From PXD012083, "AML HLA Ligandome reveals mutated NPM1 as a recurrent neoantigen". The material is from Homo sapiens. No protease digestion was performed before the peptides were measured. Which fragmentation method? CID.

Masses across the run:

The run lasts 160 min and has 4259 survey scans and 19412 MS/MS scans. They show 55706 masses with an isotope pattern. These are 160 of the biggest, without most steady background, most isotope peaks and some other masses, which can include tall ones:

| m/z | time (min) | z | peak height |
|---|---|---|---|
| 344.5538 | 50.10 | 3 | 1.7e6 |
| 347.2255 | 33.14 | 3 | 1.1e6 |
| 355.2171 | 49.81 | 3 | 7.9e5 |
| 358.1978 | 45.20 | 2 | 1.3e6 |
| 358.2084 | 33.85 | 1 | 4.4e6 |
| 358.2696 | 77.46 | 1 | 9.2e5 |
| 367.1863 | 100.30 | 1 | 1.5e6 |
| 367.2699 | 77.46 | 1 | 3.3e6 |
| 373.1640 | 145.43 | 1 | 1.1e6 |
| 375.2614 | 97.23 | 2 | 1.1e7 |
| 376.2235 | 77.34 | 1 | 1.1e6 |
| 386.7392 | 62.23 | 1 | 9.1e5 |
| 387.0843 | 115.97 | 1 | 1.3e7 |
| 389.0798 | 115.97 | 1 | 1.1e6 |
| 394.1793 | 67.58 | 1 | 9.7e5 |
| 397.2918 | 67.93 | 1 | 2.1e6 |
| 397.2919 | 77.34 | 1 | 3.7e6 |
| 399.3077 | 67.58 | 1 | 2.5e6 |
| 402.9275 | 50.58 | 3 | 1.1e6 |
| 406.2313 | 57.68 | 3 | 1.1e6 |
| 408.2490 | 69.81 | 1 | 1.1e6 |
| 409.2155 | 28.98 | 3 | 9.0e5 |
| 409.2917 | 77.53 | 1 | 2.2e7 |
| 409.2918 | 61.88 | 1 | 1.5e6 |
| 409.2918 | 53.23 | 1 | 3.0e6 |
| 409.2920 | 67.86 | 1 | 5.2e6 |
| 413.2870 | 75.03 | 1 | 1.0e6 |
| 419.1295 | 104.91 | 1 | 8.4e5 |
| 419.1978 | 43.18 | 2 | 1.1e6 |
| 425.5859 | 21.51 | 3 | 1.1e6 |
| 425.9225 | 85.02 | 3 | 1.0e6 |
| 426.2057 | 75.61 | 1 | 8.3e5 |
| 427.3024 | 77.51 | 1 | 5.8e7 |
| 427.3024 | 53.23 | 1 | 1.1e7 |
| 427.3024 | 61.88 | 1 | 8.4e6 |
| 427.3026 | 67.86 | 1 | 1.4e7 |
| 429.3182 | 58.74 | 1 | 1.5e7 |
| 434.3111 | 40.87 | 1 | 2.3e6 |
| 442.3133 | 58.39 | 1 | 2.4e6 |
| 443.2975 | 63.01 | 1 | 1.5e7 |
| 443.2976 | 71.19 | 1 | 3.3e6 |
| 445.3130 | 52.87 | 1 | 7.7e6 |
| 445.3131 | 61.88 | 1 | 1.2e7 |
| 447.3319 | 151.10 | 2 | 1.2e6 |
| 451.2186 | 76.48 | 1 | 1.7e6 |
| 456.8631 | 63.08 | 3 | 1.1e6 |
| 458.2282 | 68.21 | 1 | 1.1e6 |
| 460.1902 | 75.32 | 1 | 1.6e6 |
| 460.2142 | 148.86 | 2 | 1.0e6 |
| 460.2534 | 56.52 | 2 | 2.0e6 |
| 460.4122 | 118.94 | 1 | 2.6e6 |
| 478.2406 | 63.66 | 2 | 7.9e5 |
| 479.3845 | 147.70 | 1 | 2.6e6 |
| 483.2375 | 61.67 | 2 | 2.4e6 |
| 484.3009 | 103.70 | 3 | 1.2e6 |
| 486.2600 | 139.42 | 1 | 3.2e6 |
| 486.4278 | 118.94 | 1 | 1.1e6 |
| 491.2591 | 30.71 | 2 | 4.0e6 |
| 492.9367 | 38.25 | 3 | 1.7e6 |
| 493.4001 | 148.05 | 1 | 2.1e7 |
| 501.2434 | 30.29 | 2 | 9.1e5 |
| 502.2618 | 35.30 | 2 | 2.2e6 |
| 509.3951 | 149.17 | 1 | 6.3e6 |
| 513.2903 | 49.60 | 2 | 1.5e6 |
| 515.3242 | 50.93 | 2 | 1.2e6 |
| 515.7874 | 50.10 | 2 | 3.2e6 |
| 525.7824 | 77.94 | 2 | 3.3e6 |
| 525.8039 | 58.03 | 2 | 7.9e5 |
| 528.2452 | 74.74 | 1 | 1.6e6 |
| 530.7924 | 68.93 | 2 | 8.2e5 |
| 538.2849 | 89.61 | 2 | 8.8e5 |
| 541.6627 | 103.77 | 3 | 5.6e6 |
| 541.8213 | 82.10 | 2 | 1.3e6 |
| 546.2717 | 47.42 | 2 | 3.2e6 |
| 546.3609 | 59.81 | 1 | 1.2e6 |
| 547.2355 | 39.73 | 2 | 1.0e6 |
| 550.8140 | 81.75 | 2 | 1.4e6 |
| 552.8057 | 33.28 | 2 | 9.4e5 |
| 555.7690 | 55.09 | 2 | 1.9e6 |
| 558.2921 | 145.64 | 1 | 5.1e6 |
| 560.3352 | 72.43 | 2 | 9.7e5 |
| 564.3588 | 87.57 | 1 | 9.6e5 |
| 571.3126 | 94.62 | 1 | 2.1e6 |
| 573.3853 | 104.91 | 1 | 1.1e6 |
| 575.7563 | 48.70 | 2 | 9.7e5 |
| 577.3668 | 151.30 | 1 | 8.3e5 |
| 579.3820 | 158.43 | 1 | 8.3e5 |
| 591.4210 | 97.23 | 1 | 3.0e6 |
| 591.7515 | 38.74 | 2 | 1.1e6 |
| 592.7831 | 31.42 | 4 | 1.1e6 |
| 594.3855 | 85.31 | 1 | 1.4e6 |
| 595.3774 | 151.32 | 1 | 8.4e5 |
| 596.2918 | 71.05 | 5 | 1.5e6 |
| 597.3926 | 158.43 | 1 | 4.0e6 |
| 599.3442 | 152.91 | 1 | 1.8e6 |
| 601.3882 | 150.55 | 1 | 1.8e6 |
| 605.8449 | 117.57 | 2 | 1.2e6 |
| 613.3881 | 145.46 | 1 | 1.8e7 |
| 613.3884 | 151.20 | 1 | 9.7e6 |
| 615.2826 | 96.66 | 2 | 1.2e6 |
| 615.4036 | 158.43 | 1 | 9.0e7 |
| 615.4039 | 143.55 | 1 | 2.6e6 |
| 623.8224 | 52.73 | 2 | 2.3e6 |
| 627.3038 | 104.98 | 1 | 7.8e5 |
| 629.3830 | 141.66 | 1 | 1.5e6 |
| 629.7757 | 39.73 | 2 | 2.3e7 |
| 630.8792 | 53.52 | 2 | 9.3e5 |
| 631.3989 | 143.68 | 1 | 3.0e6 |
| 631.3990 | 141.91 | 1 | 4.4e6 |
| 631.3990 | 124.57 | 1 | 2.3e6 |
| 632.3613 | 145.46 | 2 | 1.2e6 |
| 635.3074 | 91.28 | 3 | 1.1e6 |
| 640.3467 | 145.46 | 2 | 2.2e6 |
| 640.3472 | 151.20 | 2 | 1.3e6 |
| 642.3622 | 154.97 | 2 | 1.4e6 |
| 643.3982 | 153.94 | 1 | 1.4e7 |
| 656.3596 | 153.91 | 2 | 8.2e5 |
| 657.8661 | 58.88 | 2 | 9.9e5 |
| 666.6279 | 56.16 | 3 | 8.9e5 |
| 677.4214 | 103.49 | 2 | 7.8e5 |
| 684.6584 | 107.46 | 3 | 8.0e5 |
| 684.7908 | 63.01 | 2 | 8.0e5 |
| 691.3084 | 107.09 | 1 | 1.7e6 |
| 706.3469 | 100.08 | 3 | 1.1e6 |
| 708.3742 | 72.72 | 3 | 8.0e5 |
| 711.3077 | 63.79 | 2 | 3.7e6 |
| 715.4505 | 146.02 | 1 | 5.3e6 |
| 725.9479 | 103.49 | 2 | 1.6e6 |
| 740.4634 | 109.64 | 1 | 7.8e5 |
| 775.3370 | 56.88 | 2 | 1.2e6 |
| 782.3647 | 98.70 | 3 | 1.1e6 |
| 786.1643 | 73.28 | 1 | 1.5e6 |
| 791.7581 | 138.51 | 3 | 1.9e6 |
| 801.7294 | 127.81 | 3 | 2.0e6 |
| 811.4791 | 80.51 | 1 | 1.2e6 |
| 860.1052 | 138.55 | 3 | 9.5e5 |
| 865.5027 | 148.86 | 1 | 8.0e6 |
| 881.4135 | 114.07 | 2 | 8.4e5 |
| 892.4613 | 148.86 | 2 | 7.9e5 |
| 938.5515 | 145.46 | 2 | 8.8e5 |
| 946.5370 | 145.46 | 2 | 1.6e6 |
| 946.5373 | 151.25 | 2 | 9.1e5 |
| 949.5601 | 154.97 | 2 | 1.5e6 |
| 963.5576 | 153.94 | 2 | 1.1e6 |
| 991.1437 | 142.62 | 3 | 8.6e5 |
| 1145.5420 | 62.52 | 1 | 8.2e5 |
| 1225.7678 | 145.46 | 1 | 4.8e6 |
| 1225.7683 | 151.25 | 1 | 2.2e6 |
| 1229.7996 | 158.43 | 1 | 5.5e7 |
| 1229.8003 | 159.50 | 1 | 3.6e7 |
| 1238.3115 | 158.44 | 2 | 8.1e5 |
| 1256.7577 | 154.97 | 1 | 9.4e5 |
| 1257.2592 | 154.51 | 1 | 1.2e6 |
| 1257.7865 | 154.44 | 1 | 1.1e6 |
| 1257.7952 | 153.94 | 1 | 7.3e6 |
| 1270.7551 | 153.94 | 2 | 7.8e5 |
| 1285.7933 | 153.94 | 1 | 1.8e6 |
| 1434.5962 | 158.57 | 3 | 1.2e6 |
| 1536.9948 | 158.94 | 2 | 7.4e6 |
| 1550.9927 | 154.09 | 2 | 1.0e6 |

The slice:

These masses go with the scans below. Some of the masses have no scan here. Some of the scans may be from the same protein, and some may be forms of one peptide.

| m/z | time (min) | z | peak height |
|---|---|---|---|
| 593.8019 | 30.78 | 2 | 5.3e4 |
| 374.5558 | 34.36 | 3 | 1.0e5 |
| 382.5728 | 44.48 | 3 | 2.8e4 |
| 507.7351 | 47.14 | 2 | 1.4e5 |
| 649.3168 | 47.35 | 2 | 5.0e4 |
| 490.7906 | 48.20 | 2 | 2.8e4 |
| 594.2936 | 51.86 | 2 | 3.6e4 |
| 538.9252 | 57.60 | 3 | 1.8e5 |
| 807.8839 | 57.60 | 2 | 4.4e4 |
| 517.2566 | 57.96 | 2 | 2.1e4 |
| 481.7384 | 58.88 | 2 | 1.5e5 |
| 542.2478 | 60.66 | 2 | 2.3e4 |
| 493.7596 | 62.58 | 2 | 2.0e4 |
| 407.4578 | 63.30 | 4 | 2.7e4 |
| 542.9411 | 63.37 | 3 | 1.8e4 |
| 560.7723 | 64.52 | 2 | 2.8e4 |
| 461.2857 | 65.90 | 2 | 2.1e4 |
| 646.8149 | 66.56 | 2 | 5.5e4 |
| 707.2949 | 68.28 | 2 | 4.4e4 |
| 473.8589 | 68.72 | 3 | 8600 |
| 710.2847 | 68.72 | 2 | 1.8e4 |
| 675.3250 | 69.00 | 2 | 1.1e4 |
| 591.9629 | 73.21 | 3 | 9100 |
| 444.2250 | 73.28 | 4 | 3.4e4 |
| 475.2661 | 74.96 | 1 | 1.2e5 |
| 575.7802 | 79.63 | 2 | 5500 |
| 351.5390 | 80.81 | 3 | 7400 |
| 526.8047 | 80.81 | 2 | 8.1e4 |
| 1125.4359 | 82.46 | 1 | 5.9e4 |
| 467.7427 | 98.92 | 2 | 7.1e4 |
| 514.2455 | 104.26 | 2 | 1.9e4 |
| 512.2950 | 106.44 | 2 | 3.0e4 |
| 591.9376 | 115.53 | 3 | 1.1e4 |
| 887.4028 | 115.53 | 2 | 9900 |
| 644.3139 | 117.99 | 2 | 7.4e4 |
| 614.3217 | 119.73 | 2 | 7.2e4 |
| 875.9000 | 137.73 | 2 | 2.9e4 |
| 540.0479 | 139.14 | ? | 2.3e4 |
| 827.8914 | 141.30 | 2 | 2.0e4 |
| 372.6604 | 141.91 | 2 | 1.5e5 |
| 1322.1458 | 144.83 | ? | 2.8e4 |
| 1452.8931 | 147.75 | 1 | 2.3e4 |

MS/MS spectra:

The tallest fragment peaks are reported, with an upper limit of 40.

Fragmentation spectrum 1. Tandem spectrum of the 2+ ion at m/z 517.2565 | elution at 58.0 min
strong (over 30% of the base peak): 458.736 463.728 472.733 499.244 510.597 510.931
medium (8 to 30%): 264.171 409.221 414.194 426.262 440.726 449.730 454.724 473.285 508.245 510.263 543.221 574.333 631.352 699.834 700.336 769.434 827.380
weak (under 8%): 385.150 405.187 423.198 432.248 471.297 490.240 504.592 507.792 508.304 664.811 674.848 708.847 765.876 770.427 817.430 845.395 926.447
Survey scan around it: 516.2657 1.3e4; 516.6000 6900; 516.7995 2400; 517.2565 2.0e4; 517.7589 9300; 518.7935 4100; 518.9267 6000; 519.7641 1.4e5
Peak labels: [(473.285, "y5"), (574.333, "y6"), (631.352, "y7"), (817.430, "y8"), (409.221, "y8^2+"), (845.395, "b8"), (423.198, "b8^2+"), (472.733, "b9^2+"), (385.150, "b3-H2O"), (543.221, "b5-H2O"), (827.380, "b8-H2O"), (414.194, "b8-H2O^2+"), (926.447, "b9-H2O"), (463.728, "b9-H2O^2+"), (508.245, "prec-H2O^2+")]
Candidates, best first: {"ESWGTGRAVA": "near certain, 99%"}

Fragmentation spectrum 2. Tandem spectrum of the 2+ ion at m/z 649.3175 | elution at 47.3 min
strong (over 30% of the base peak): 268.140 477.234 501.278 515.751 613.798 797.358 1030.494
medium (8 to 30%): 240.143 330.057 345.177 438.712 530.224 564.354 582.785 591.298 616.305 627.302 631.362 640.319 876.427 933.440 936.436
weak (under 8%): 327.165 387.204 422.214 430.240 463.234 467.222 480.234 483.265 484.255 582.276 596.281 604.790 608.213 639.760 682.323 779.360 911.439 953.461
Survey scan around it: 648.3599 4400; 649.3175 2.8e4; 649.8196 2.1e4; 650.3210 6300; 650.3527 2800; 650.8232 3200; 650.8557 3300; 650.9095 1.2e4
Peak labels: [(345.177, "y4"), (501.278, "y5"), (616.305, "y6"), (779.360, "y7"), (876.427, "y8"), (438.712, "y8^2+"), (933.440, "y9"), (467.222, "y9^2+"), (1030.494, "y10"), (515.751, "y10^2+"), (268.140, "b2"), (422.214, "b4"), (682.323, "b6"), (797.358, "b7"), (953.461, "b8"), (477.234, "b8^2+"), (604.790, "b11^2+"), (327.165, "y4-H2O"), (483.265, "y5-H2O"), (484.255, "y5-NH3"), (936.436, "b8-NH3"), (596.281, "b11-NH3^2+"), (240.143, "a2"), (640.319, "prec-H2O^2+"), (530.224, "internal PGPYD")]
Candidates, best first: {"(pyro)-QRPGPYDRPGTA": "near certain, 99%"}

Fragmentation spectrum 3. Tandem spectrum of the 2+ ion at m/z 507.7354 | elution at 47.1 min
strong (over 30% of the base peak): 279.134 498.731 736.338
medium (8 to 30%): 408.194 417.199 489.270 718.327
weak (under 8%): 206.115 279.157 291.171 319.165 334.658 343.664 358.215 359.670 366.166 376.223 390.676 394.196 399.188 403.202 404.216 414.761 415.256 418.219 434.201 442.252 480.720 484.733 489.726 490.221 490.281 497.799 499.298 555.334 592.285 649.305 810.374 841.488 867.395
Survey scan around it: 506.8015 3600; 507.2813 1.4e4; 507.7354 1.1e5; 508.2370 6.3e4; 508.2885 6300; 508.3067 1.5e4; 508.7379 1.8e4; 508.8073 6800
Peak labels: [(279.134, "y2"), (366.166, "y3"), (810.374, "y8"), (867.395, "y9"), (434.201, "y9^2+"), (418.219, "b4"), (592.285, "b6"), (649.305, "b7"), (736.338, "b8"), (417.199, "b9^2+"), (718.327, "b8-H2O"), (359.670, "b8-H2O^2+"), (408.194, "b9-H2O^2+"), (498.731, "prec-H2O^2+")]
Candidates, best first: {"FGGRSSGSPY": "near certain, 99%"}

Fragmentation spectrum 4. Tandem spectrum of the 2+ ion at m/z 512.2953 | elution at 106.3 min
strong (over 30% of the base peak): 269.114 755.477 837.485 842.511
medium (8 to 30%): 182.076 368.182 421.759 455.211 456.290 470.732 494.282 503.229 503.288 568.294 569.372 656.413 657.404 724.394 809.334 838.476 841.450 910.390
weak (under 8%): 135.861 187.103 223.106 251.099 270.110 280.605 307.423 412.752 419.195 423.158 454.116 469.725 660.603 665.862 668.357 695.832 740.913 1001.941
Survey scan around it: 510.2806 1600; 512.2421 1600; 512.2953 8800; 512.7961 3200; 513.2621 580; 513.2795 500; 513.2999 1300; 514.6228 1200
Peak labels: [(269.114, "y2"), (368.182, "y3"), (455.211, "y4"), (568.294, "y5"), (724.394, "y6"), (837.485, "y7"), (456.290, "b4"), (569.372, "b5"), (656.413, "b6"), (755.477, "b7"), (842.511, "b8"), (421.759, "b8^2+"), (251.099, "y2-H2O"), (412.752, "b8-H2O^2+"), (503.288, "prec-H2O^2+")]
Candidates, best first: {"SVLRLSVSY": "near certain, 99%"}

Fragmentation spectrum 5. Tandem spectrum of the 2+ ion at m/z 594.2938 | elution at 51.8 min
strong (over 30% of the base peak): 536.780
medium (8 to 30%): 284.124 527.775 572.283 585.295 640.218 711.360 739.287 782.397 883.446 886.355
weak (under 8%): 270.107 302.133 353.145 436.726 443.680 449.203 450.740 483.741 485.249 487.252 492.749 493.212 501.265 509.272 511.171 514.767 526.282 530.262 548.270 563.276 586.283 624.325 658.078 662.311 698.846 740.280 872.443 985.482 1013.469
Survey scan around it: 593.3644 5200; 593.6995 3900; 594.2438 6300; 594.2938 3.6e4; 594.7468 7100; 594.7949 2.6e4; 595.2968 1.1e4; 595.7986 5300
Peak labels: [(485.249, "y3"), (450.740, "y7^2+"), (501.265, "y8^2+"), (536.780, "y9^2+"), (1013.469, "b9"), (624.325, "y4-NH3"), (711.360, "y5-NH3"), (782.397, "y6-NH3"), (883.446, "y7-NH3"), (492.749, "y8-NH3^2+"), (527.775, "y9-H2O^2+"), (270.107, "b3-H2O"), (585.295, "prec-H2O^2+")]
Candidates, best first: {"DATTASRFYR": "near certain, 99%"}

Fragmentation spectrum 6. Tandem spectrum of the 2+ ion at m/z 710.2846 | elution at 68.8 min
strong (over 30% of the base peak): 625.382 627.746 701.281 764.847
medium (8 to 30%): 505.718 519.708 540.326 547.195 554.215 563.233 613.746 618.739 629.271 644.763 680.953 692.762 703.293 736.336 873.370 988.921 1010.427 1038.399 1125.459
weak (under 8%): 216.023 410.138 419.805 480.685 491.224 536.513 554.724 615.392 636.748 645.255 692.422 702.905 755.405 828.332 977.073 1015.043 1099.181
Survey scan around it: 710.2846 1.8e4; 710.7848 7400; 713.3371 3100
Peak labels: [(554.215, "y5"), (873.370, "y7"), (1010.427, "y8"), (505.718, "y8^2+"), (644.763, "y10^2+"), (410.138, "b3"), (547.195, "b4"), (703.293, "b5"), (1038.399, "b8"), (519.708, "b8^2+"), (1125.459, "b9"), (563.233, "b9^2+"), (627.746, "b10^2+"), (554.724, "y9-NH3^2+"), (618.739, "b10-H2O^2+"), (701.281, "prec-H2O^2+")]
Candidates, best first: {"MYDHRYGDSEF": "near certain, 99%"}

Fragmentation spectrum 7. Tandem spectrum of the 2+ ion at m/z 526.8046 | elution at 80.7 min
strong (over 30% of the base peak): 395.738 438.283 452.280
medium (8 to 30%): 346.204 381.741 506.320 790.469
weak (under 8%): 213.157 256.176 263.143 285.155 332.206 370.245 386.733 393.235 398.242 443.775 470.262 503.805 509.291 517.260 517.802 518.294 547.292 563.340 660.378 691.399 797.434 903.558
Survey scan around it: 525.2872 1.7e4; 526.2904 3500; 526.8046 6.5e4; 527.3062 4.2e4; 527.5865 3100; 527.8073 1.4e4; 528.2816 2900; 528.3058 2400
Peak labels: [(263.143, "y2"), (547.292, "y5"), (660.378, "y6"), (797.434, "y7"), (256.176, "b2"), (393.235, "b3"), (506.320, "b4"), (563.340, "b5"), (691.399, "b6"), (346.204, "b6^2+"), (790.469, "b7"), (395.738, "b7^2+"), (903.558, "b8"), (452.280, "b8^2+"), (386.733, "b7-H2O^2+"), (517.802, "prec-H2O^2+"), (518.294, "prec-NH3^2+"), (285.155, "internal GQV"), (398.242, "internal IGQV")]
Candidates, best first: {"RVHIGQVIM": "near certain, 99%"}

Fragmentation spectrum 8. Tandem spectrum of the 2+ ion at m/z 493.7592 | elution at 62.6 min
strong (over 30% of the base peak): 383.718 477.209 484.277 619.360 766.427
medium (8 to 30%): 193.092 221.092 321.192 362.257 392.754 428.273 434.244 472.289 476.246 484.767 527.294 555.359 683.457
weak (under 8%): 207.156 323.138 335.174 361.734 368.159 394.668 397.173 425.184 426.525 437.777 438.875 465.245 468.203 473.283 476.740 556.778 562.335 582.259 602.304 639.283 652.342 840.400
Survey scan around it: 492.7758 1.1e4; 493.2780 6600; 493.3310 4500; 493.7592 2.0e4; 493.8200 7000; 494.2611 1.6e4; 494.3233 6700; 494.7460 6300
Peak labels: [(335.174, "y3"), (434.244, "y4"), (562.335, "y5"), (619.360, "y6"), (766.427, "y7"), (383.718, "y7^2+"), (465.245, "y8^2+"), (221.092, "b2"), (368.159, "b3"), (425.184, "b4"), (652.342, "b6"), (840.400, "b8")]
Candidates, best first: {"GYFGKVGMK": "near certain, 99%"}

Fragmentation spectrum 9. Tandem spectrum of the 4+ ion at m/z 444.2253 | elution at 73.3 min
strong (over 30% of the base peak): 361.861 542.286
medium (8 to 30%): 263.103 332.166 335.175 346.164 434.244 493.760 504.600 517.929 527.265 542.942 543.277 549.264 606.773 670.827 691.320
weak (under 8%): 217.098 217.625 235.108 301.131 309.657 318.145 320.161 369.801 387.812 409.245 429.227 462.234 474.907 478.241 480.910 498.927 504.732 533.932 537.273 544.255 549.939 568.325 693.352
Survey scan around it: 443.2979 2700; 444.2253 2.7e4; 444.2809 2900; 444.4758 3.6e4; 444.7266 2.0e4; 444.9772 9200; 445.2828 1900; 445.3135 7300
Peak labels: [(335.175, "y3"), (434.244, "y4"), (217.625, "y4^2+"), (493.760, "y9^2+"), (542.286, "y10^2+"), (361.861, "y10^3+"), (504.600, "y13^3+"), (542.942, "y14^3+"), (263.103, "b2"), (691.320, "b5"), (346.164, "b5^2+"), (504.732, "b8^2+"), (606.773, "b10^2+"), (670.827, "b11^2+"), (318.145, "y3-NH3"), (235.108, "a2"), (301.131, "internal YH"), (429.227, "internal KYH"), (544.255, "internal DKYH"), (543.277, "y14^3+ isotope")]
Candidates, best first: {"FDKYHPGYFGKVGMK": "near certain, 99%"}

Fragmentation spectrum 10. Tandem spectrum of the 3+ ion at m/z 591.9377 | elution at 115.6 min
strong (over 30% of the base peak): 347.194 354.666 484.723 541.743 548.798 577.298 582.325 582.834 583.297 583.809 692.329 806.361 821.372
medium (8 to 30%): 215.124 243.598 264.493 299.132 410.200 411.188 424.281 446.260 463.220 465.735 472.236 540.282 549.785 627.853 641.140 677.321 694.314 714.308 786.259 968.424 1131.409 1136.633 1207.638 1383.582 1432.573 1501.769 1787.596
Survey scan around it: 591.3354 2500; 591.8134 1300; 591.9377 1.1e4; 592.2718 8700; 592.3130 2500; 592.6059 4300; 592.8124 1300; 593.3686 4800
Peak labels: [(347.194, "y3"), (446.260, "y4"), (577.298, "y5"), (692.329, "y6"), (821.372, "y7"), (411.188, "y7^2+"), (968.424, "y8"), (484.723, "y8^2+"), (677.321, "b6"), (806.361, "b7"), (541.743, "b9^2+"), (714.308, "b12^2+"), (215.124, "y4-NH3^2+")]
Candidates, best first: {"TKFNADEFEDMVAEK": "near certain, 99%"}

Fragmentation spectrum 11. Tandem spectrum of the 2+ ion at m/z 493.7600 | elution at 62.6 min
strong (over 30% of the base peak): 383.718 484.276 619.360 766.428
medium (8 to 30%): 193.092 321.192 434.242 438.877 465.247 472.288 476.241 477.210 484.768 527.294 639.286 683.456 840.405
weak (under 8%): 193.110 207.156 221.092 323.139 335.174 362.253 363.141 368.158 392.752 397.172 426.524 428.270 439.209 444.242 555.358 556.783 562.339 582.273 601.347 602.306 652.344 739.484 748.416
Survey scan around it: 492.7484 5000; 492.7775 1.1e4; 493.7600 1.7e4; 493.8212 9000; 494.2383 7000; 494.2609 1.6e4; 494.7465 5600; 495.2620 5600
The same precursor as scan 8 and at about the same time. Recurring here: scan 8's b8, y3, y4, y5, y6, y7, y7^2+ and y8^2+.
Peak labels: [(335.174, "y3"), (434.242, "y4"), (562.339, "y5"), (619.360, "y6"), (766.428, "y7"), (383.718, "y7^2+"), (465.247, "y8^2+"), (221.092, "b2"), (368.158, "b3"), (652.344, "b6"), (840.405, "b8")]
Candidates, best first: {"GYFGKVGMK": "near certain, 99%"}

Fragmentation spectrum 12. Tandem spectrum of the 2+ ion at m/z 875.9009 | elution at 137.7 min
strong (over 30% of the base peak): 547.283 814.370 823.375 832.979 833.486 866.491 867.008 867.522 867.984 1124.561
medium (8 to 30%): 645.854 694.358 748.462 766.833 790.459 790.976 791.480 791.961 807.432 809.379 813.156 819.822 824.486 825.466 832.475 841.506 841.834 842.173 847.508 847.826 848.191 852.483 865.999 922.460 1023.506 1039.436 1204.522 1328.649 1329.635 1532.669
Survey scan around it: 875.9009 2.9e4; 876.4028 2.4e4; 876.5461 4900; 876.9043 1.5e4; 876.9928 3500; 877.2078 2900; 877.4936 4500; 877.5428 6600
Peak labels: [(547.283, "y5"), (694.358, "y6"), (807.432, "y7"), (922.460, "y8"), (1023.506, "y9"), (1124.561, "y10"), (1328.649, "y12"), (1204.522, "b11"), (1532.669, "b14"), (766.833, "b14^2+"), (823.375, "b15^2+"), (1039.436, "b10-H2O"), (814.370, "b15-H2O^2+")]
Candidates, best first: {"SDGYGFTTDLFGRDLS": "near certain, 99%"}

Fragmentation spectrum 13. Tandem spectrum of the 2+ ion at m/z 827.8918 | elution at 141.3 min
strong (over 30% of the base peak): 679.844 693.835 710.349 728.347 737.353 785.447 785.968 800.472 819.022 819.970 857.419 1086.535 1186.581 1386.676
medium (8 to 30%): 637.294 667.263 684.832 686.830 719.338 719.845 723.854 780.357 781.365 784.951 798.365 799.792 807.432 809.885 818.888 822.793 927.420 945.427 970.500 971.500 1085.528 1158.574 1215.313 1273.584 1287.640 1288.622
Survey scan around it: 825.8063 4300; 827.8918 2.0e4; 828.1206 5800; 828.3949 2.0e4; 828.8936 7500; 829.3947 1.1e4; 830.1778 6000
Peak labels: [(710.349, "y6"), (857.419, "y7"), (970.500, "y8"), (1085.528, "y9"), (1186.581, "y10"), (1287.640, "y11"), (798.365, "b7"), (945.427, "b8"), (1158.574, "b10"), (1273.584, "b11"), (637.294, "b11^2+"), (1386.676, "b12"), (693.835, "b12^2+"), (737.353, "b13^2+"), (667.263, "b6-H2O"), (780.357, "b7-H2O"), (927.420, "b8-H2O"), (684.832, "b12-H2O^2+"), (728.347, "b13-H2O^2+"), (818.888, "prec-H2O^2+"), (971.500, "y8 isotope")]
Candidates, best first: {"YGFTTDLFGRDLSY": "near certain, 99%"}

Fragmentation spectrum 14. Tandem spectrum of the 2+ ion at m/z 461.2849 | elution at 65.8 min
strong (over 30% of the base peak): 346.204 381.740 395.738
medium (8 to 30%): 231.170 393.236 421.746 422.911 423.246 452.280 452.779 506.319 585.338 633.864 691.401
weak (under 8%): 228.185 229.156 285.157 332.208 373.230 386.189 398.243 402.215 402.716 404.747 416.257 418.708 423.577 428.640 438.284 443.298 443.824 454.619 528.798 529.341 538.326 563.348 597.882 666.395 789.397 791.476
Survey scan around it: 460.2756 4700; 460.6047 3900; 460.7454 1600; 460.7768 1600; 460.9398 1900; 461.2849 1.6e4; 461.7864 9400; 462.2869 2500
Compared with scan 7, the neutral mass is about 131.04 Da lighter. Shared peaks include that scan's b3, b4, b5, b6, b6^2+ and b7^2+. Moved by the same mass: that scan's y6 to 529.341 (y5 here), y7 to 666.395 (y6 here).
Peak labels: [(231.170, "y2"), (529.341, "y5"), (666.395, "y6"), (393.236, "b3"), (506.319, "b4"), (563.348, "b5"), (691.401, "b6"), (346.204, "b6^2+"), (395.738, "b7^2+"), (398.243, "y4-H2O"), (228.185, "a2"), (452.280, "prec-H2O^2+"), (285.157, "internal GQV")]
Candidates, best first: {"RVHIGQVI": "near certain, 99%"}

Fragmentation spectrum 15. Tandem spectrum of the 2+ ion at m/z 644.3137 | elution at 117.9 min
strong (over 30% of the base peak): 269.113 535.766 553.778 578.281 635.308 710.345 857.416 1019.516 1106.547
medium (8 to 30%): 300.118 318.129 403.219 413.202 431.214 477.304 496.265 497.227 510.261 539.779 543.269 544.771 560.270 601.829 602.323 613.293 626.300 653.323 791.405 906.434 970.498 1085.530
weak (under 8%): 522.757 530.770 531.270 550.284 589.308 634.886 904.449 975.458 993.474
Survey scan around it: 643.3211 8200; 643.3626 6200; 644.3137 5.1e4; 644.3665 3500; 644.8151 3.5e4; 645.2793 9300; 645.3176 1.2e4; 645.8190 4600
Compared with scan 13, the neutral mass is about 367.16 Da lighter. Shared peaks include that scan's y6, y7, y8 and y9. Shifted by that mass: scan 13's b7 to 431.214 (b4 here), b8 to 578.281 (b5 here), b10 to 791.405 (b7 here), b11 to 906.434 (b8 here), b12 to 1019.516 (b9 here).
Peak labels: [(269.113, "y2"), (497.227, "y4"), (653.323, "y5"), (710.345, "y6"), (857.416, "y7"), (970.498, "y8"), (1085.530, "y9"), (543.269, "y9^2+"), (318.129, "b3"), (431.214, "b4"), (578.281, "b5"), (635.308, "b6"), (791.405, "b7"), (906.434, "b8"), (1019.516, "b9"), (510.261, "b9^2+"), (1106.547, "b10"), (553.778, "b10^2+"), (300.118, "b3-H2O"), (413.202, "b4-H2O"), (560.270, "b5-H2O"), (544.771, "b10-H2O^2+"), (403.219, "a4"), (550.284, "a5")]
Candidates, best first: {"TTDLFGRDLSY": "near certain, 99%"}

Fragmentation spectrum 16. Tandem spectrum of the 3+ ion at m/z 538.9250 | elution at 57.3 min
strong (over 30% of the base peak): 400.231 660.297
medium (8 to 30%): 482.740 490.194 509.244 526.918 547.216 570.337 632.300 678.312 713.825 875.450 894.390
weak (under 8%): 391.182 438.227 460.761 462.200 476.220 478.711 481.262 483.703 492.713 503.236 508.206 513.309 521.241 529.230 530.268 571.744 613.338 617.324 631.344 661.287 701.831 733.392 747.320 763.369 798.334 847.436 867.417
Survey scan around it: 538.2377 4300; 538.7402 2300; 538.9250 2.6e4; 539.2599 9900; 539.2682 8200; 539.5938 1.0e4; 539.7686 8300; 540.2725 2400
Compared with scan 1, the neutral mass is about 581.25 Da heavier. Recurring here: that scan's y7. Moved by the same mass, divided by the ion's charge: scan 1's b8^2+ to 713.825 (b14^2+ here), b9^2+ to 763.369 (b15^2+ here).
Peak labels: [(631.344, "y7"), (798.334, "b8"), (492.713, "b9^2+"), (571.744, "b11^2+"), (678.312, "b13^2+"), (713.825, "b14^2+"), (763.369, "b15^2+"), (613.338, "y7-H2O"), (701.831, "y14-H2O^2+"), (483.703, "b9-H2O^2+")]
Candidates, best first: {"GHQTSAESWGTGRAVA": "very likely, 90%"}

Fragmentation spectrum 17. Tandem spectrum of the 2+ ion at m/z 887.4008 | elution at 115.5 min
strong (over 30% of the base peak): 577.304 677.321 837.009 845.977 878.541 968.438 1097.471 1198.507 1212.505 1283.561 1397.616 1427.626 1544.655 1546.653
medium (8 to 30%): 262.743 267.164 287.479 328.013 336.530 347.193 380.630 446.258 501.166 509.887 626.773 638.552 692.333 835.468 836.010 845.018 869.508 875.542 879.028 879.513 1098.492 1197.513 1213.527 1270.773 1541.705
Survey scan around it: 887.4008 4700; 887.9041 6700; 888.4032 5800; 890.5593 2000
The same neutral mass as scan 10, in a different charge state and at about the same time. The peaks in common include scan 10's b6, y3, y4, y5, y6 and y8.
Peak labels: [(347.193, "y3"), (446.258, "y4"), (577.304, "y5"), (692.333, "y6"), (968.438, "y8"), (1097.471, "y9"), (1212.505, "y10"), (1283.561, "y11"), (1397.616, "y12"), (1544.655, "y13"), (677.321, "b6"), (1197.513, "b10"), (1427.626, "b12"), (1198.507, "b10 isotope")]
Candidates, best first: {"TKFNADEFEDMVAEK": "near certain, 99%"}

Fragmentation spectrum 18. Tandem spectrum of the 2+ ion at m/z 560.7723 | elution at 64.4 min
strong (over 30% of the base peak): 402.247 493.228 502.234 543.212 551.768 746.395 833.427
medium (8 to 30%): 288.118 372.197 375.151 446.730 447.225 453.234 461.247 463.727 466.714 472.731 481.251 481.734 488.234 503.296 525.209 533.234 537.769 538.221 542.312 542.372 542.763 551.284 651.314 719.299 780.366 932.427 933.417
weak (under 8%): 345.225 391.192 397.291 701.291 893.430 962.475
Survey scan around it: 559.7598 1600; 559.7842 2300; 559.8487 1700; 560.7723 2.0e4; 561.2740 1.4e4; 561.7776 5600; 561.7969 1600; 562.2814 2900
Peak labels: [(345.225, "y3"), (402.247, "y4"), (503.296, "y5"), (746.395, "y7"), (833.427, "y8"), (962.475, "y9"), (481.734, "y9^2+"), (288.118, "b3"), (375.151, "b4"), (719.299, "b7"), (932.427, "b9"), (466.714, "b9^2+"), (502.234, "b10^2+"), (542.312, "y6-H2O"), (472.731, "y9-H2O^2+"), (543.212, "b5-H2O"), (701.291, "b7-H2O"), (493.228, "b10-H2O^2+"), (551.768, "prec-H2O^2+"), (372.197, "internal GTGR")]
Candidates, best first: {"SAESWGTGRAV": "near certain, 99%"}

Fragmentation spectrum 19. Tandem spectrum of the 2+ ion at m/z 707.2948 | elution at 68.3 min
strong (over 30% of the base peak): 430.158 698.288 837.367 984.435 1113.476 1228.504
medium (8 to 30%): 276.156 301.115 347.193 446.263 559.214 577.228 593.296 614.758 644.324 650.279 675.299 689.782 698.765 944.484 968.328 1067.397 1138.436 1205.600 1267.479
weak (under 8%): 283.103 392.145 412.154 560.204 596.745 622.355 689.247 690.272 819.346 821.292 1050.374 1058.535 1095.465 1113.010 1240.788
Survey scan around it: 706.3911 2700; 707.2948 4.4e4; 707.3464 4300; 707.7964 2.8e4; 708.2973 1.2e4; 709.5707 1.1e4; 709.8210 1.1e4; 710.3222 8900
Relative to scan 17, the neutral mass is about 360.21 Da lighter. Shared peaks include scan 17's y3 and y4. Shifted by that mass: that scan's b12 to 1067.397 (b9 here).
Peak labels: [(276.156, "y2"), (347.193, "y3"), (446.263, "y4"), (593.296, "y5"), (837.367, "y7"), (984.435, "y8"), (1113.476, "y9"), (1228.504, "y10"), (614.758, "y10^2+"), (650.279, "y11^2+"), (301.115, "b3"), (430.158, "b4"), (577.228, "b5"), (821.292, "b7"), (968.328, "b8"), (1067.397, "b9"), (1138.436, "b10"), (1267.479, "b11"), (644.324, "y6-CH4SO"), (819.346, "y7-H2O"), (1095.465, "y9-H2O"), (283.103, "b3-H2O"), (559.214, "b5-H2O"), (560.204, "b5-NH3"), (689.247, "b6-NH3"), (1050.374, "b9-NH3"), (675.299, "prec-CH4SO^2+"), (698.288, "prec-H2O^2+"), (392.145, "internal DEF")]
Candidates, best first: {"NADEFEDM(ox)VAEK": "near certain, 99%"}

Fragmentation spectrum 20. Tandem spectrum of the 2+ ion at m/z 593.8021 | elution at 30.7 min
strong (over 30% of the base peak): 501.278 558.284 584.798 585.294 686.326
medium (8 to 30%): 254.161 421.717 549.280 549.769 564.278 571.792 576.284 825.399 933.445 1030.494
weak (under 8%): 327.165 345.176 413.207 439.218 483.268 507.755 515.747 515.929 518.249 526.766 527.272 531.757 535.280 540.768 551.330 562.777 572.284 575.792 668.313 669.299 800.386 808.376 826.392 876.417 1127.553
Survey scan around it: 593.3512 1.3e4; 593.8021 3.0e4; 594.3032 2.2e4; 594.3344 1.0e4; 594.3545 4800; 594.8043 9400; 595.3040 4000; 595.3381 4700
Against scan 2, the neutral mass is about 111.03 Da lighter. Recurring here: scan 2's y4, y5, y8, y9, y10 and y10^2+. Shifted by that mass, divided by the ion's charge: scan 2's b7 to 686.326 (b6 here), b8^2+ to 421.717 (b7^2+ here), b11^2+ to 549.280 (b10^2+ here).
Peak labels: [(345.176, "y4"), (501.278, "y5"), (876.417, "y8"), (933.445, "y9"), (1030.494, "y10"), (515.747, "y10^2+"), (254.161, "b2"), (686.326, "b6"), (421.717, "b7^2+"), (549.280, "b10^2+"), (327.165, "y4-H2O"), (483.268, "y5-H2O"), (668.313, "b6-H2O"), (669.299, "b6-NH3"), (825.399, "b7-NH3"), (413.207, "b7-NH3^2+"), (540.768, "b10-NH3^2+"), (584.798, "prec-H2O^2+"), (585.294, "prec-NH3^2+")]
Candidates, best first: {"RPGPYDRPGTA": "near certain, 99%"}

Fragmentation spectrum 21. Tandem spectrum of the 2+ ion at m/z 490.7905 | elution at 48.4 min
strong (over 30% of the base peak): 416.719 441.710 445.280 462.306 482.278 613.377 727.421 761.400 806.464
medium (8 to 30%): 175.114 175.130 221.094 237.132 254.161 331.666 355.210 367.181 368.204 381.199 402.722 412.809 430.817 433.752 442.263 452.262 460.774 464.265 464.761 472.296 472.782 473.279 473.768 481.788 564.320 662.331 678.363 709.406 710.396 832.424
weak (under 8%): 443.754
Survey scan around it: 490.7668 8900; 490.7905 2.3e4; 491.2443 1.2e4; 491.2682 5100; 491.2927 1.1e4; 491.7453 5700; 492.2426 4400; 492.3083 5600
Peak labels: [(613.377, "y5"), (727.421, "y6"), (442.263, "y7^2+"), (254.161, "b2"), (368.204, "b3"), (564.320, "b5"), (678.363, "b6"), (806.464, "b7"), (710.396, "y6-NH3"), (433.752, "y7-NH3^2+"), (237.132, "b2-NH3"), (481.788, "prec-H2O^2+"), (482.278, "prec-NH3^2+")]
Candidates, best first: {"PRNPVNKR": "near certain, 99%"}

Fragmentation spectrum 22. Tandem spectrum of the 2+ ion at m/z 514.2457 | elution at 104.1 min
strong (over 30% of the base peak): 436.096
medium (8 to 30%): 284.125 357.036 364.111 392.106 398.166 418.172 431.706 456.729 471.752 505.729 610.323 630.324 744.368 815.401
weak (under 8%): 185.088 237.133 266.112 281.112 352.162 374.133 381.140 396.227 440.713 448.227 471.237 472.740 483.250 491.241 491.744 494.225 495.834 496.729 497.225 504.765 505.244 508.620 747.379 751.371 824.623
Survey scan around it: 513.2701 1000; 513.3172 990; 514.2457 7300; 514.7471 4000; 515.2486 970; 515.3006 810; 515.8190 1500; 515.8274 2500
Peak labels: [(281.112, "y2"), (418.172, "y3"), (630.324, "y5"), (744.368, "y6"), (815.401, "y7"), (456.729, "y8^2+"), (284.125, "b3"), (398.166, "b4"), (610.323, "b6"), (747.379, "b7"), (431.706, "b8^2+"), (266.112, "b3-H2O"), (381.140, "b4-NH3"), (494.225, "b5-NH3"), (185.088, "a2"), (505.244, "prec-H2O^2+"), (505.729, "prec-NH3^2+"), (237.133, "internal VH"), (352.162, "internal VHD"), (396.227, "internal PANI")]
Candidates, best first: {"DPANIVHDF": "near certain, 99%"}

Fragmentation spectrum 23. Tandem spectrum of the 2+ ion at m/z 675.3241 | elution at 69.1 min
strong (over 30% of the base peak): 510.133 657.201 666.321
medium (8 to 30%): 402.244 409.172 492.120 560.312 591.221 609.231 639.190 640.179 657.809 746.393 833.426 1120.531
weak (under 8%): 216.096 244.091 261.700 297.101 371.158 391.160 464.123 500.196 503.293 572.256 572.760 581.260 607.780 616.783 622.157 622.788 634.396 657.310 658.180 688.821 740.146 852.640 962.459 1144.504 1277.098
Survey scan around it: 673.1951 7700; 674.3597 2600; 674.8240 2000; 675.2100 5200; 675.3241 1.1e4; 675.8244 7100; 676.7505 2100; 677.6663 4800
Against scan 18, this peptide measures about 229.10 Da heavier. Shared peaks include that scan's y4, y5, y7, y8 and y9. Shifted by that mass, divided by the ion's charge: scan 18's b9^2+ to 581.260 (b11^2+ here), b10^2+ to 616.783 (b12^2+ here).
Peak labels: [(402.244, "y4"), (503.293, "y5"), (560.312, "y6"), (746.393, "y7"), (833.426, "y8"), (962.459, "y9"), (1120.531, "y11"), (581.260, "b11^2+"), (616.783, "b12^2+"), (371.158, "b4-NH3"), (500.196, "b5-NH3"), (1144.504, "b11-NH3"), (572.256, "b11-H2O^2+"), (572.760, "b11-NH3^2+"), (607.780, "b12-H2O^2+"), (666.321, "prec-H2O^2+"), (216.096, "internal GTG")]
Candidates, best first: {"QTSAESWGTGRAV": "near certain, 99%"}

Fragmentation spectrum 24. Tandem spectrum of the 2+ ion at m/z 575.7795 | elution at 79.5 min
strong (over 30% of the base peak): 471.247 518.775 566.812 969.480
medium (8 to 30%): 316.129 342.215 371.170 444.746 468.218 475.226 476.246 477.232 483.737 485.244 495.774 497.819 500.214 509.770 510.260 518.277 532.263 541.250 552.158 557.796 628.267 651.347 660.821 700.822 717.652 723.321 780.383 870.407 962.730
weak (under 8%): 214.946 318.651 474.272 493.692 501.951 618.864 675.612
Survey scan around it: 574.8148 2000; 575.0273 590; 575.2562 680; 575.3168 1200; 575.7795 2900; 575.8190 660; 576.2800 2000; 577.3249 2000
Peak labels: [(651.347, "y6"), (780.383, "y7"), (483.737, "y8^2+"), (532.263, "y9^2+"), (371.170, "b3"), (500.214, "b4"), (628.267, "b6"), (870.407, "b8"), (969.480, "b9"), (485.244, "b9^2+"), (475.226, "y8-NH3^2+"), (476.246, "b9-H2O^2+"), (342.215, "internal KNV")]
Candidates, best first: {"SPWEGAKNVY": "near certain, 99%"}

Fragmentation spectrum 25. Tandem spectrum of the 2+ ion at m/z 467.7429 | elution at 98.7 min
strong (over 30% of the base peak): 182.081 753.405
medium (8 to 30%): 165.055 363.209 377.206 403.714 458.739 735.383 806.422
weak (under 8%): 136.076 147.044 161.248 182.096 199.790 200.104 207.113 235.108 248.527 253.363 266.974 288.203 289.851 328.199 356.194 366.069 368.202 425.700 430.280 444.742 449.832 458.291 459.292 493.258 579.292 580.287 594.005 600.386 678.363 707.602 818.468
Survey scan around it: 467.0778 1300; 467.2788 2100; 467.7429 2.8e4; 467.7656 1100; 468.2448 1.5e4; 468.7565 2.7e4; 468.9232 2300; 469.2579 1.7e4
Peak labels: [(182.081, "y1"), (579.292, "y4"), (678.363, "y5"), (735.383, "y6"), (806.422, "y7"), (403.714, "y7^2+"), (200.104, "b3"), (356.194, "b5"), (493.258, "b6"), (753.405, "b8"), (377.206, "b8^2+"), (328.199, "a5"), (458.739, "prec-H2O^2+"), (136.076, "Imm-Y")]
Candidates, best first: {"GAAGVHFIY": "near certain, 99%"}

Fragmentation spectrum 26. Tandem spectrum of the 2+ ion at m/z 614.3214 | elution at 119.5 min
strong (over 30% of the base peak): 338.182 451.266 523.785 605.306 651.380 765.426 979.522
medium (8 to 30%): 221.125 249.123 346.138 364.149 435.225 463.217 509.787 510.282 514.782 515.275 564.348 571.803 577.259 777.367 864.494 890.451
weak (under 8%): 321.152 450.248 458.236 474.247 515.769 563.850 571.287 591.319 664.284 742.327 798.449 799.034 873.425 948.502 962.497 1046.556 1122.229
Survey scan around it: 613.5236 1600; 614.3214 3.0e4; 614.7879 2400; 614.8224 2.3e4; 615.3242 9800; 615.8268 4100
Peak labels: [(338.182, "y2"), (451.266, "y3"), (564.348, "y4"), (651.380, "y5"), (765.426, "y6"), (864.494, "y7"), (979.522, "y8"), (249.123, "b2"), (364.149, "b3"), (463.217, "b4"), (577.259, "b5"), (664.284, "b6"), (777.367, "b7"), (890.451, "b8"), (1046.556, "b9"), (523.785, "b9^2+"), (321.152, "y2-NH3"), (962.497, "y8-NH3"), (346.138, "b3-H2O"), (873.425, "b8-NH3"), (514.782, "b9-H2O^2+"), (515.275, "b9-NH3^2+"), (221.125, "a2"), (435.225, "a4"), (605.306, "prec-H2O^2+")]
Candidates, best first: {"FTDVNSILRY": "near certain, 99%"}

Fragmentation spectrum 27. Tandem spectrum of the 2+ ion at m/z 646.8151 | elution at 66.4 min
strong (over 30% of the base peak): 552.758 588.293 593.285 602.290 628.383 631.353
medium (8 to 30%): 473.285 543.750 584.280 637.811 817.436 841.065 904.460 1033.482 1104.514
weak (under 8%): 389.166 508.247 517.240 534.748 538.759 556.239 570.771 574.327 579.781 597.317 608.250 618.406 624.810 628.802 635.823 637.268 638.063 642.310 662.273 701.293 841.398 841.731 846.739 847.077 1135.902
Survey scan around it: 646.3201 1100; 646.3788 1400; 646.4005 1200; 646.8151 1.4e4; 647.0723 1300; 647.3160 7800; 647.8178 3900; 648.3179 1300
Against scan 18, the neutral mass is about 172.09 Da heavier. Shifted by that mass, divided by the ion's charge: that scan's b9 to 1104.514 (b11 here), b9^2+ to 552.758 (b11^2+ here), y4 to 574.327 (y6 here).
Peak labels: [(473.285, "y5"), (574.327, "y6"), (631.353, "y7"), (817.436, "y8"), (904.460, "y9"), (389.166, "b4"), (662.273, "b6"), (1033.482, "b10"), (517.240, "b10^2+"), (1104.514, "b11"), (552.758, "b11^2+"), (602.290, "b12^2+"), (508.247, "y10-H2O^2+"), (701.293, "b7-H2O"), (543.750, "b11-H2O^2+"), (593.285, "b12-H2O^2+"), (637.811, "prec-H2O^2+")]
Candidates, best first: {"TSAESWGTGRAVA": "near certain, 99%"}

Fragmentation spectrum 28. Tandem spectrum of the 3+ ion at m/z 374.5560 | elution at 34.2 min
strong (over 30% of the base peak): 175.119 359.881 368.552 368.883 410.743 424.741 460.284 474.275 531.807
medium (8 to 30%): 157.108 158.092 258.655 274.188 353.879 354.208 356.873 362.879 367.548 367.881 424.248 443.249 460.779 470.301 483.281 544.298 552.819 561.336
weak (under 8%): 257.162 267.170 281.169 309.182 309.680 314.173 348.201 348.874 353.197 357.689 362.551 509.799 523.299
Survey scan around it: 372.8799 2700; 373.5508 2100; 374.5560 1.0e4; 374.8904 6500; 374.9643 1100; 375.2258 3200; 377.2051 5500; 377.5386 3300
Peak labels: [(175.119, "y1"), (274.188, "y2"), (483.281, "y8^2+"), (157.108, "b2^2+"), (281.169, "b4^2+"), (424.741, "b7^2+"), (474.275, "b8^2+"), (158.092, "y1-NH3"), (257.162, "y2-NH3"), (443.249, "b3-NH3"), (544.298, "b4-NH3"), (368.552, "prec-H2O^3+"), (368.883, "prec-NH3^3+")]
Candidates, best first: {"RRFTTSVVR": "near certain, 99%"}

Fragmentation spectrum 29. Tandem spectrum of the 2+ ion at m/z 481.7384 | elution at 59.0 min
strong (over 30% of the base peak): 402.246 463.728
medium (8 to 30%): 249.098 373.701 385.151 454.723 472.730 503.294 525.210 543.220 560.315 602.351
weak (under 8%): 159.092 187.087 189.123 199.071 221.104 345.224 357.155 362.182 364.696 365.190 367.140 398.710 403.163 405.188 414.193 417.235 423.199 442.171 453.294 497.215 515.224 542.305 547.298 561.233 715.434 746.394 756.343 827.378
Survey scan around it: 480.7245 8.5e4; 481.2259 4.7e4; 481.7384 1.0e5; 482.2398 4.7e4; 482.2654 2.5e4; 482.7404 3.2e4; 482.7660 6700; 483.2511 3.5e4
Relative to scan 1, the neutral mass is about 71.04 Da lighter. The peaks in common include that scan's b8^2+. Moved by the same mass, divided by the ion's charge: that scan's y5 to 402.246 (y4 here), y6 to 503.294 (y5 here), y7 to 560.315 (y6 here), y8 to 746.394 (y7 here), y8^2+ to 373.701 (y7^2+ here).
Peak labels: [(189.123, "y2"), (345.224, "y3"), (402.246, "y4"), (503.294, "y5"), (560.315, "y6"), (746.394, "y7"), (373.701, "y7^2+"), (403.163, "b3"), (561.233, "b5"), (423.199, "b8^2+"), (542.305, "y6-H2O"), (364.696, "y7-H2O^2+"), (365.190, "y7-NH3^2+"), (199.071, "b2-H2O"), (385.151, "b3-H2O"), (442.171, "b4-H2O"), (543.220, "b5-H2O"), (756.343, "b7-H2O"), (827.378, "b8-H2O"), (414.193, "b8-H2O^2+"), (472.730, "prec-H2O^2+"), (159.092, "Imm-W")]
Candidates, best first: {"ESWGTGRAV": "near certain, 99%"}

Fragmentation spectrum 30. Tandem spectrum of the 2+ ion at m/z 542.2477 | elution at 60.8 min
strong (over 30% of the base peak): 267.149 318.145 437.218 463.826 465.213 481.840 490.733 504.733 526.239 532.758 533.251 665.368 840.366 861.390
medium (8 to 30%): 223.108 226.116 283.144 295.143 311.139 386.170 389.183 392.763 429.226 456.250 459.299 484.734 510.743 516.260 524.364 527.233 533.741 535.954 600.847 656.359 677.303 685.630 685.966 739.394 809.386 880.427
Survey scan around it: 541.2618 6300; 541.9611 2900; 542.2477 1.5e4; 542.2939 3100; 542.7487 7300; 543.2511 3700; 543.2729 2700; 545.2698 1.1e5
Peak labels: [(223.108, "y2"), (386.170, "y3"), (677.303, "y6"), (840.366, "y7"), (484.734, "y8^2+"), (861.390, "b7"), (504.733, "b8^2+"), (226.116, "b2-H2O"), (389.183, "b3-H2O"), (526.239, "b4-H2O"), (318.145, "internal PGY"), (429.226, "internal KYH"), (465.213, "internal PGYF")]
Candidates, best first: {"DKYHPGYFG": "near certain, 98%"}

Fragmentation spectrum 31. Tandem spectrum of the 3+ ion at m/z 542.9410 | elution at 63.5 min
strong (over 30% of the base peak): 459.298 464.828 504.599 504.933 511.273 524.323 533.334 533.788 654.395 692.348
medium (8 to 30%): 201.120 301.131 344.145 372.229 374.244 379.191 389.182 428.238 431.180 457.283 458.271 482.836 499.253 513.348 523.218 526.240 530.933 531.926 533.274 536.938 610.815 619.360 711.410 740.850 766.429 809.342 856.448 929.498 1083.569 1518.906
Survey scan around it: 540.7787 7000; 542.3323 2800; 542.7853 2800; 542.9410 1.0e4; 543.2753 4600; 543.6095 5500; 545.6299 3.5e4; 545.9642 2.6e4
Peak labels: [(619.360, "y6"), (766.429, "y7"), (929.498, "y8"), (1083.569, "y10"), (610.815, "y11^2+"), (692.348, "y12^2+"), (504.599, "y13^3+"), (740.850, "b13^2+"), (389.182, "b3-H2O"), (526.240, "b4-H2O"), (536.938, "prec-H2O^3+"), (504.933, "y13^3+ isotope")]
Candidates, best first: {"DKYHPGYFGKVGMK": "near certain, 99%"}

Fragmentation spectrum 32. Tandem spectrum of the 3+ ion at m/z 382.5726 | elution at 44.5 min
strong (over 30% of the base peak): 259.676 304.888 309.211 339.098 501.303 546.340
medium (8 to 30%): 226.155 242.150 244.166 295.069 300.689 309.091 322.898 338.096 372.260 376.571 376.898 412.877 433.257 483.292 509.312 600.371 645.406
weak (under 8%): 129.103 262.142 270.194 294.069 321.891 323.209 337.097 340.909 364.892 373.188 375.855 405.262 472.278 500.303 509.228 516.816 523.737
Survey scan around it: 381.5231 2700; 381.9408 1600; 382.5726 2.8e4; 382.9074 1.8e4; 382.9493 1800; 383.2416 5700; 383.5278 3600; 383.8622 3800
Peak labels: [(244.166, "y2"), (372.260, "y3"), (501.303, "y4"), (600.371, "y5"), (300.689, "y5^2+"), (516.816, "y8^2+"), (270.194, "b2"), (433.257, "b3"), (546.340, "b4"), (645.406, "b5"), (323.209, "b5^2+"), (500.303, "b8^2+"), (129.103, "y1-H2O"), (226.155, "y2-H2O"), (483.292, "y4-H2O"), (242.150, "y4-H2O^2+"), (405.262, "a3"), (376.571, "prec-H2O^3+"), (376.898, "prec-NH3^3+")]
Candidates, best first: {"IRYLVEKPK": "near certain, 99%"}

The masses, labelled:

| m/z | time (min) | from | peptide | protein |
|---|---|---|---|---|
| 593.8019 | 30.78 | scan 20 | RPGPYDRPGTA | HNRNPF |
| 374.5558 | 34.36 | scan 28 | RRFTTSVVR | COX7C |
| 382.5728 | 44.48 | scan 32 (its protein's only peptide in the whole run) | IRYLVEKPK | ACTR10 (rests on one peptide) |
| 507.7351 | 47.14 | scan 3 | FGGRSSGSPY | HNRNPA3 |
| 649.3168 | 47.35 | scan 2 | (pyro)-QRPGPYDRPGTA | HNRNPF |
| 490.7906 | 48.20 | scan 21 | PRNPVNKR | CWC27 |
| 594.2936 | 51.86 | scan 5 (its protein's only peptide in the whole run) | DATTASRFYR | DGKZ (rests on one peptide) |
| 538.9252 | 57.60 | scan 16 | GHQTSAESWGTGRAVA | RPL4 |
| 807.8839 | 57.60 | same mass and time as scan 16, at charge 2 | GHQTSAESWGTGRAVA | RPL4 |
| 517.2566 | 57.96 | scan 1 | ESWGTGRAVA | RPL4 |
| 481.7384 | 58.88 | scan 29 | ESWGTGRAV | RPL4 |
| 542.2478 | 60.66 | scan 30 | DKYHPGYFG | RPL27A |
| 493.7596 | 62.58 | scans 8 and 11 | GYFGKVGMK | RPL27A |
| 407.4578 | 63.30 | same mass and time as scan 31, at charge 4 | DKYHPGYFGKVGMK | RPL27A |
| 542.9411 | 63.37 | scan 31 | DKYHPGYFGKVGMK | RPL27A |
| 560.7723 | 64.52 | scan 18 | SAESWGTGRAV | RPL4 |
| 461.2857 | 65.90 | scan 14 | RVHIGQVI | RPL10 (or a close relative) |
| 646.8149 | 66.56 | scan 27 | TSAESWGTGRAVA | RPL4 |
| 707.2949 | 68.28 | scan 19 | NADEFEDM(ox)VAEK | RPL10 |
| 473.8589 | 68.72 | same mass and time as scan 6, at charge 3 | MYDHRYGDSEF | HNRNPF |
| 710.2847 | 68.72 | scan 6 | MYDHRYGDSEF | HNRNPF |
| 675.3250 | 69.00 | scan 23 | QTSAESWGTGRAV | RPL4 |
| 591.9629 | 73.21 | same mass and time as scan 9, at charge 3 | FDKYHPGYFGKVGMK | RPL27A |
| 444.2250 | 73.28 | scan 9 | FDKYHPGYFGKVGMK | RPL27A |
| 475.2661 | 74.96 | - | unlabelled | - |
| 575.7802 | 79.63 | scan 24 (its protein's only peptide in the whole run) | SPWEGAKNVY | ZNF597 (rests on one peptide) |
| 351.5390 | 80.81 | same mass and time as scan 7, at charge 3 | RVHIGQVIM | RPL10 (or a close relative) |
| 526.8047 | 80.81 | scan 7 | RVHIGQVIM | RPL10 (or a close relative) |
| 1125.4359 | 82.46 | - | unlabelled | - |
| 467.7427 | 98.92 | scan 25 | GAAGVHFIY | HNRNPF |
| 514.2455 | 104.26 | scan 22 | DPANIVHDF | ITM2B |
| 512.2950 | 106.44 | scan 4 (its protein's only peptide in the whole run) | SVLRLSVSY | AHRR (or a close relative) (rests on one peptide) |
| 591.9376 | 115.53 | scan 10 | TKFNADEFEDMVAEK | RPL10 |
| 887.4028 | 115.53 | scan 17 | TKFNADEFEDMVAEK | RPL10 |
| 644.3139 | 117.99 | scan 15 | TTDLFGRDLSY | HNRNPF |
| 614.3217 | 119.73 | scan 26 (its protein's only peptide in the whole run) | FTDVNSILRY | EPRS1 (rests on one peptide) |
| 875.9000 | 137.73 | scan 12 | SDGYGFTTDLFGRDLS | HNRNPF |
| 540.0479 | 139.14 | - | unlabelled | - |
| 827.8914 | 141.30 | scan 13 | YGFTTDLFGRDLSY | HNRNPF |
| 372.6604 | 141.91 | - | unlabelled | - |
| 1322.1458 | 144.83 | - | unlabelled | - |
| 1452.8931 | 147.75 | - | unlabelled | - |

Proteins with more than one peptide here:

- Scans 1, 16, 18, 23, 27 and 29: 6 peptides of Large ribosomal subunit protein uL4 (RPL4, P36578). These scans cover residues 59-74 of its 427 residues.
- Scans 2, 6, 12, 13, 15, 20 and 25: 7 peptides of Heterogeneous nuclear ribonucleoprotein F (HNRNPF, P52597). These scans cover residues 39-47, 205-216, 250-266 and 271-281 of its 415 residues.
- Scans 7, 10, 14, 17 and 19: 4 peptides of Large ribosomal subunit protein uL16 (RPL10, P27635). These scans cover residues 128-136 and 174-188 of its 214 residues. 2 of the peptides could also come from a close relative.
- Scans 8, 9, 11, 30 and 31: 4 peptides of Large ribosomal subunit protein uL15 (RPL27A, P46776). These scans cover residues 45-59 of its 148 residues.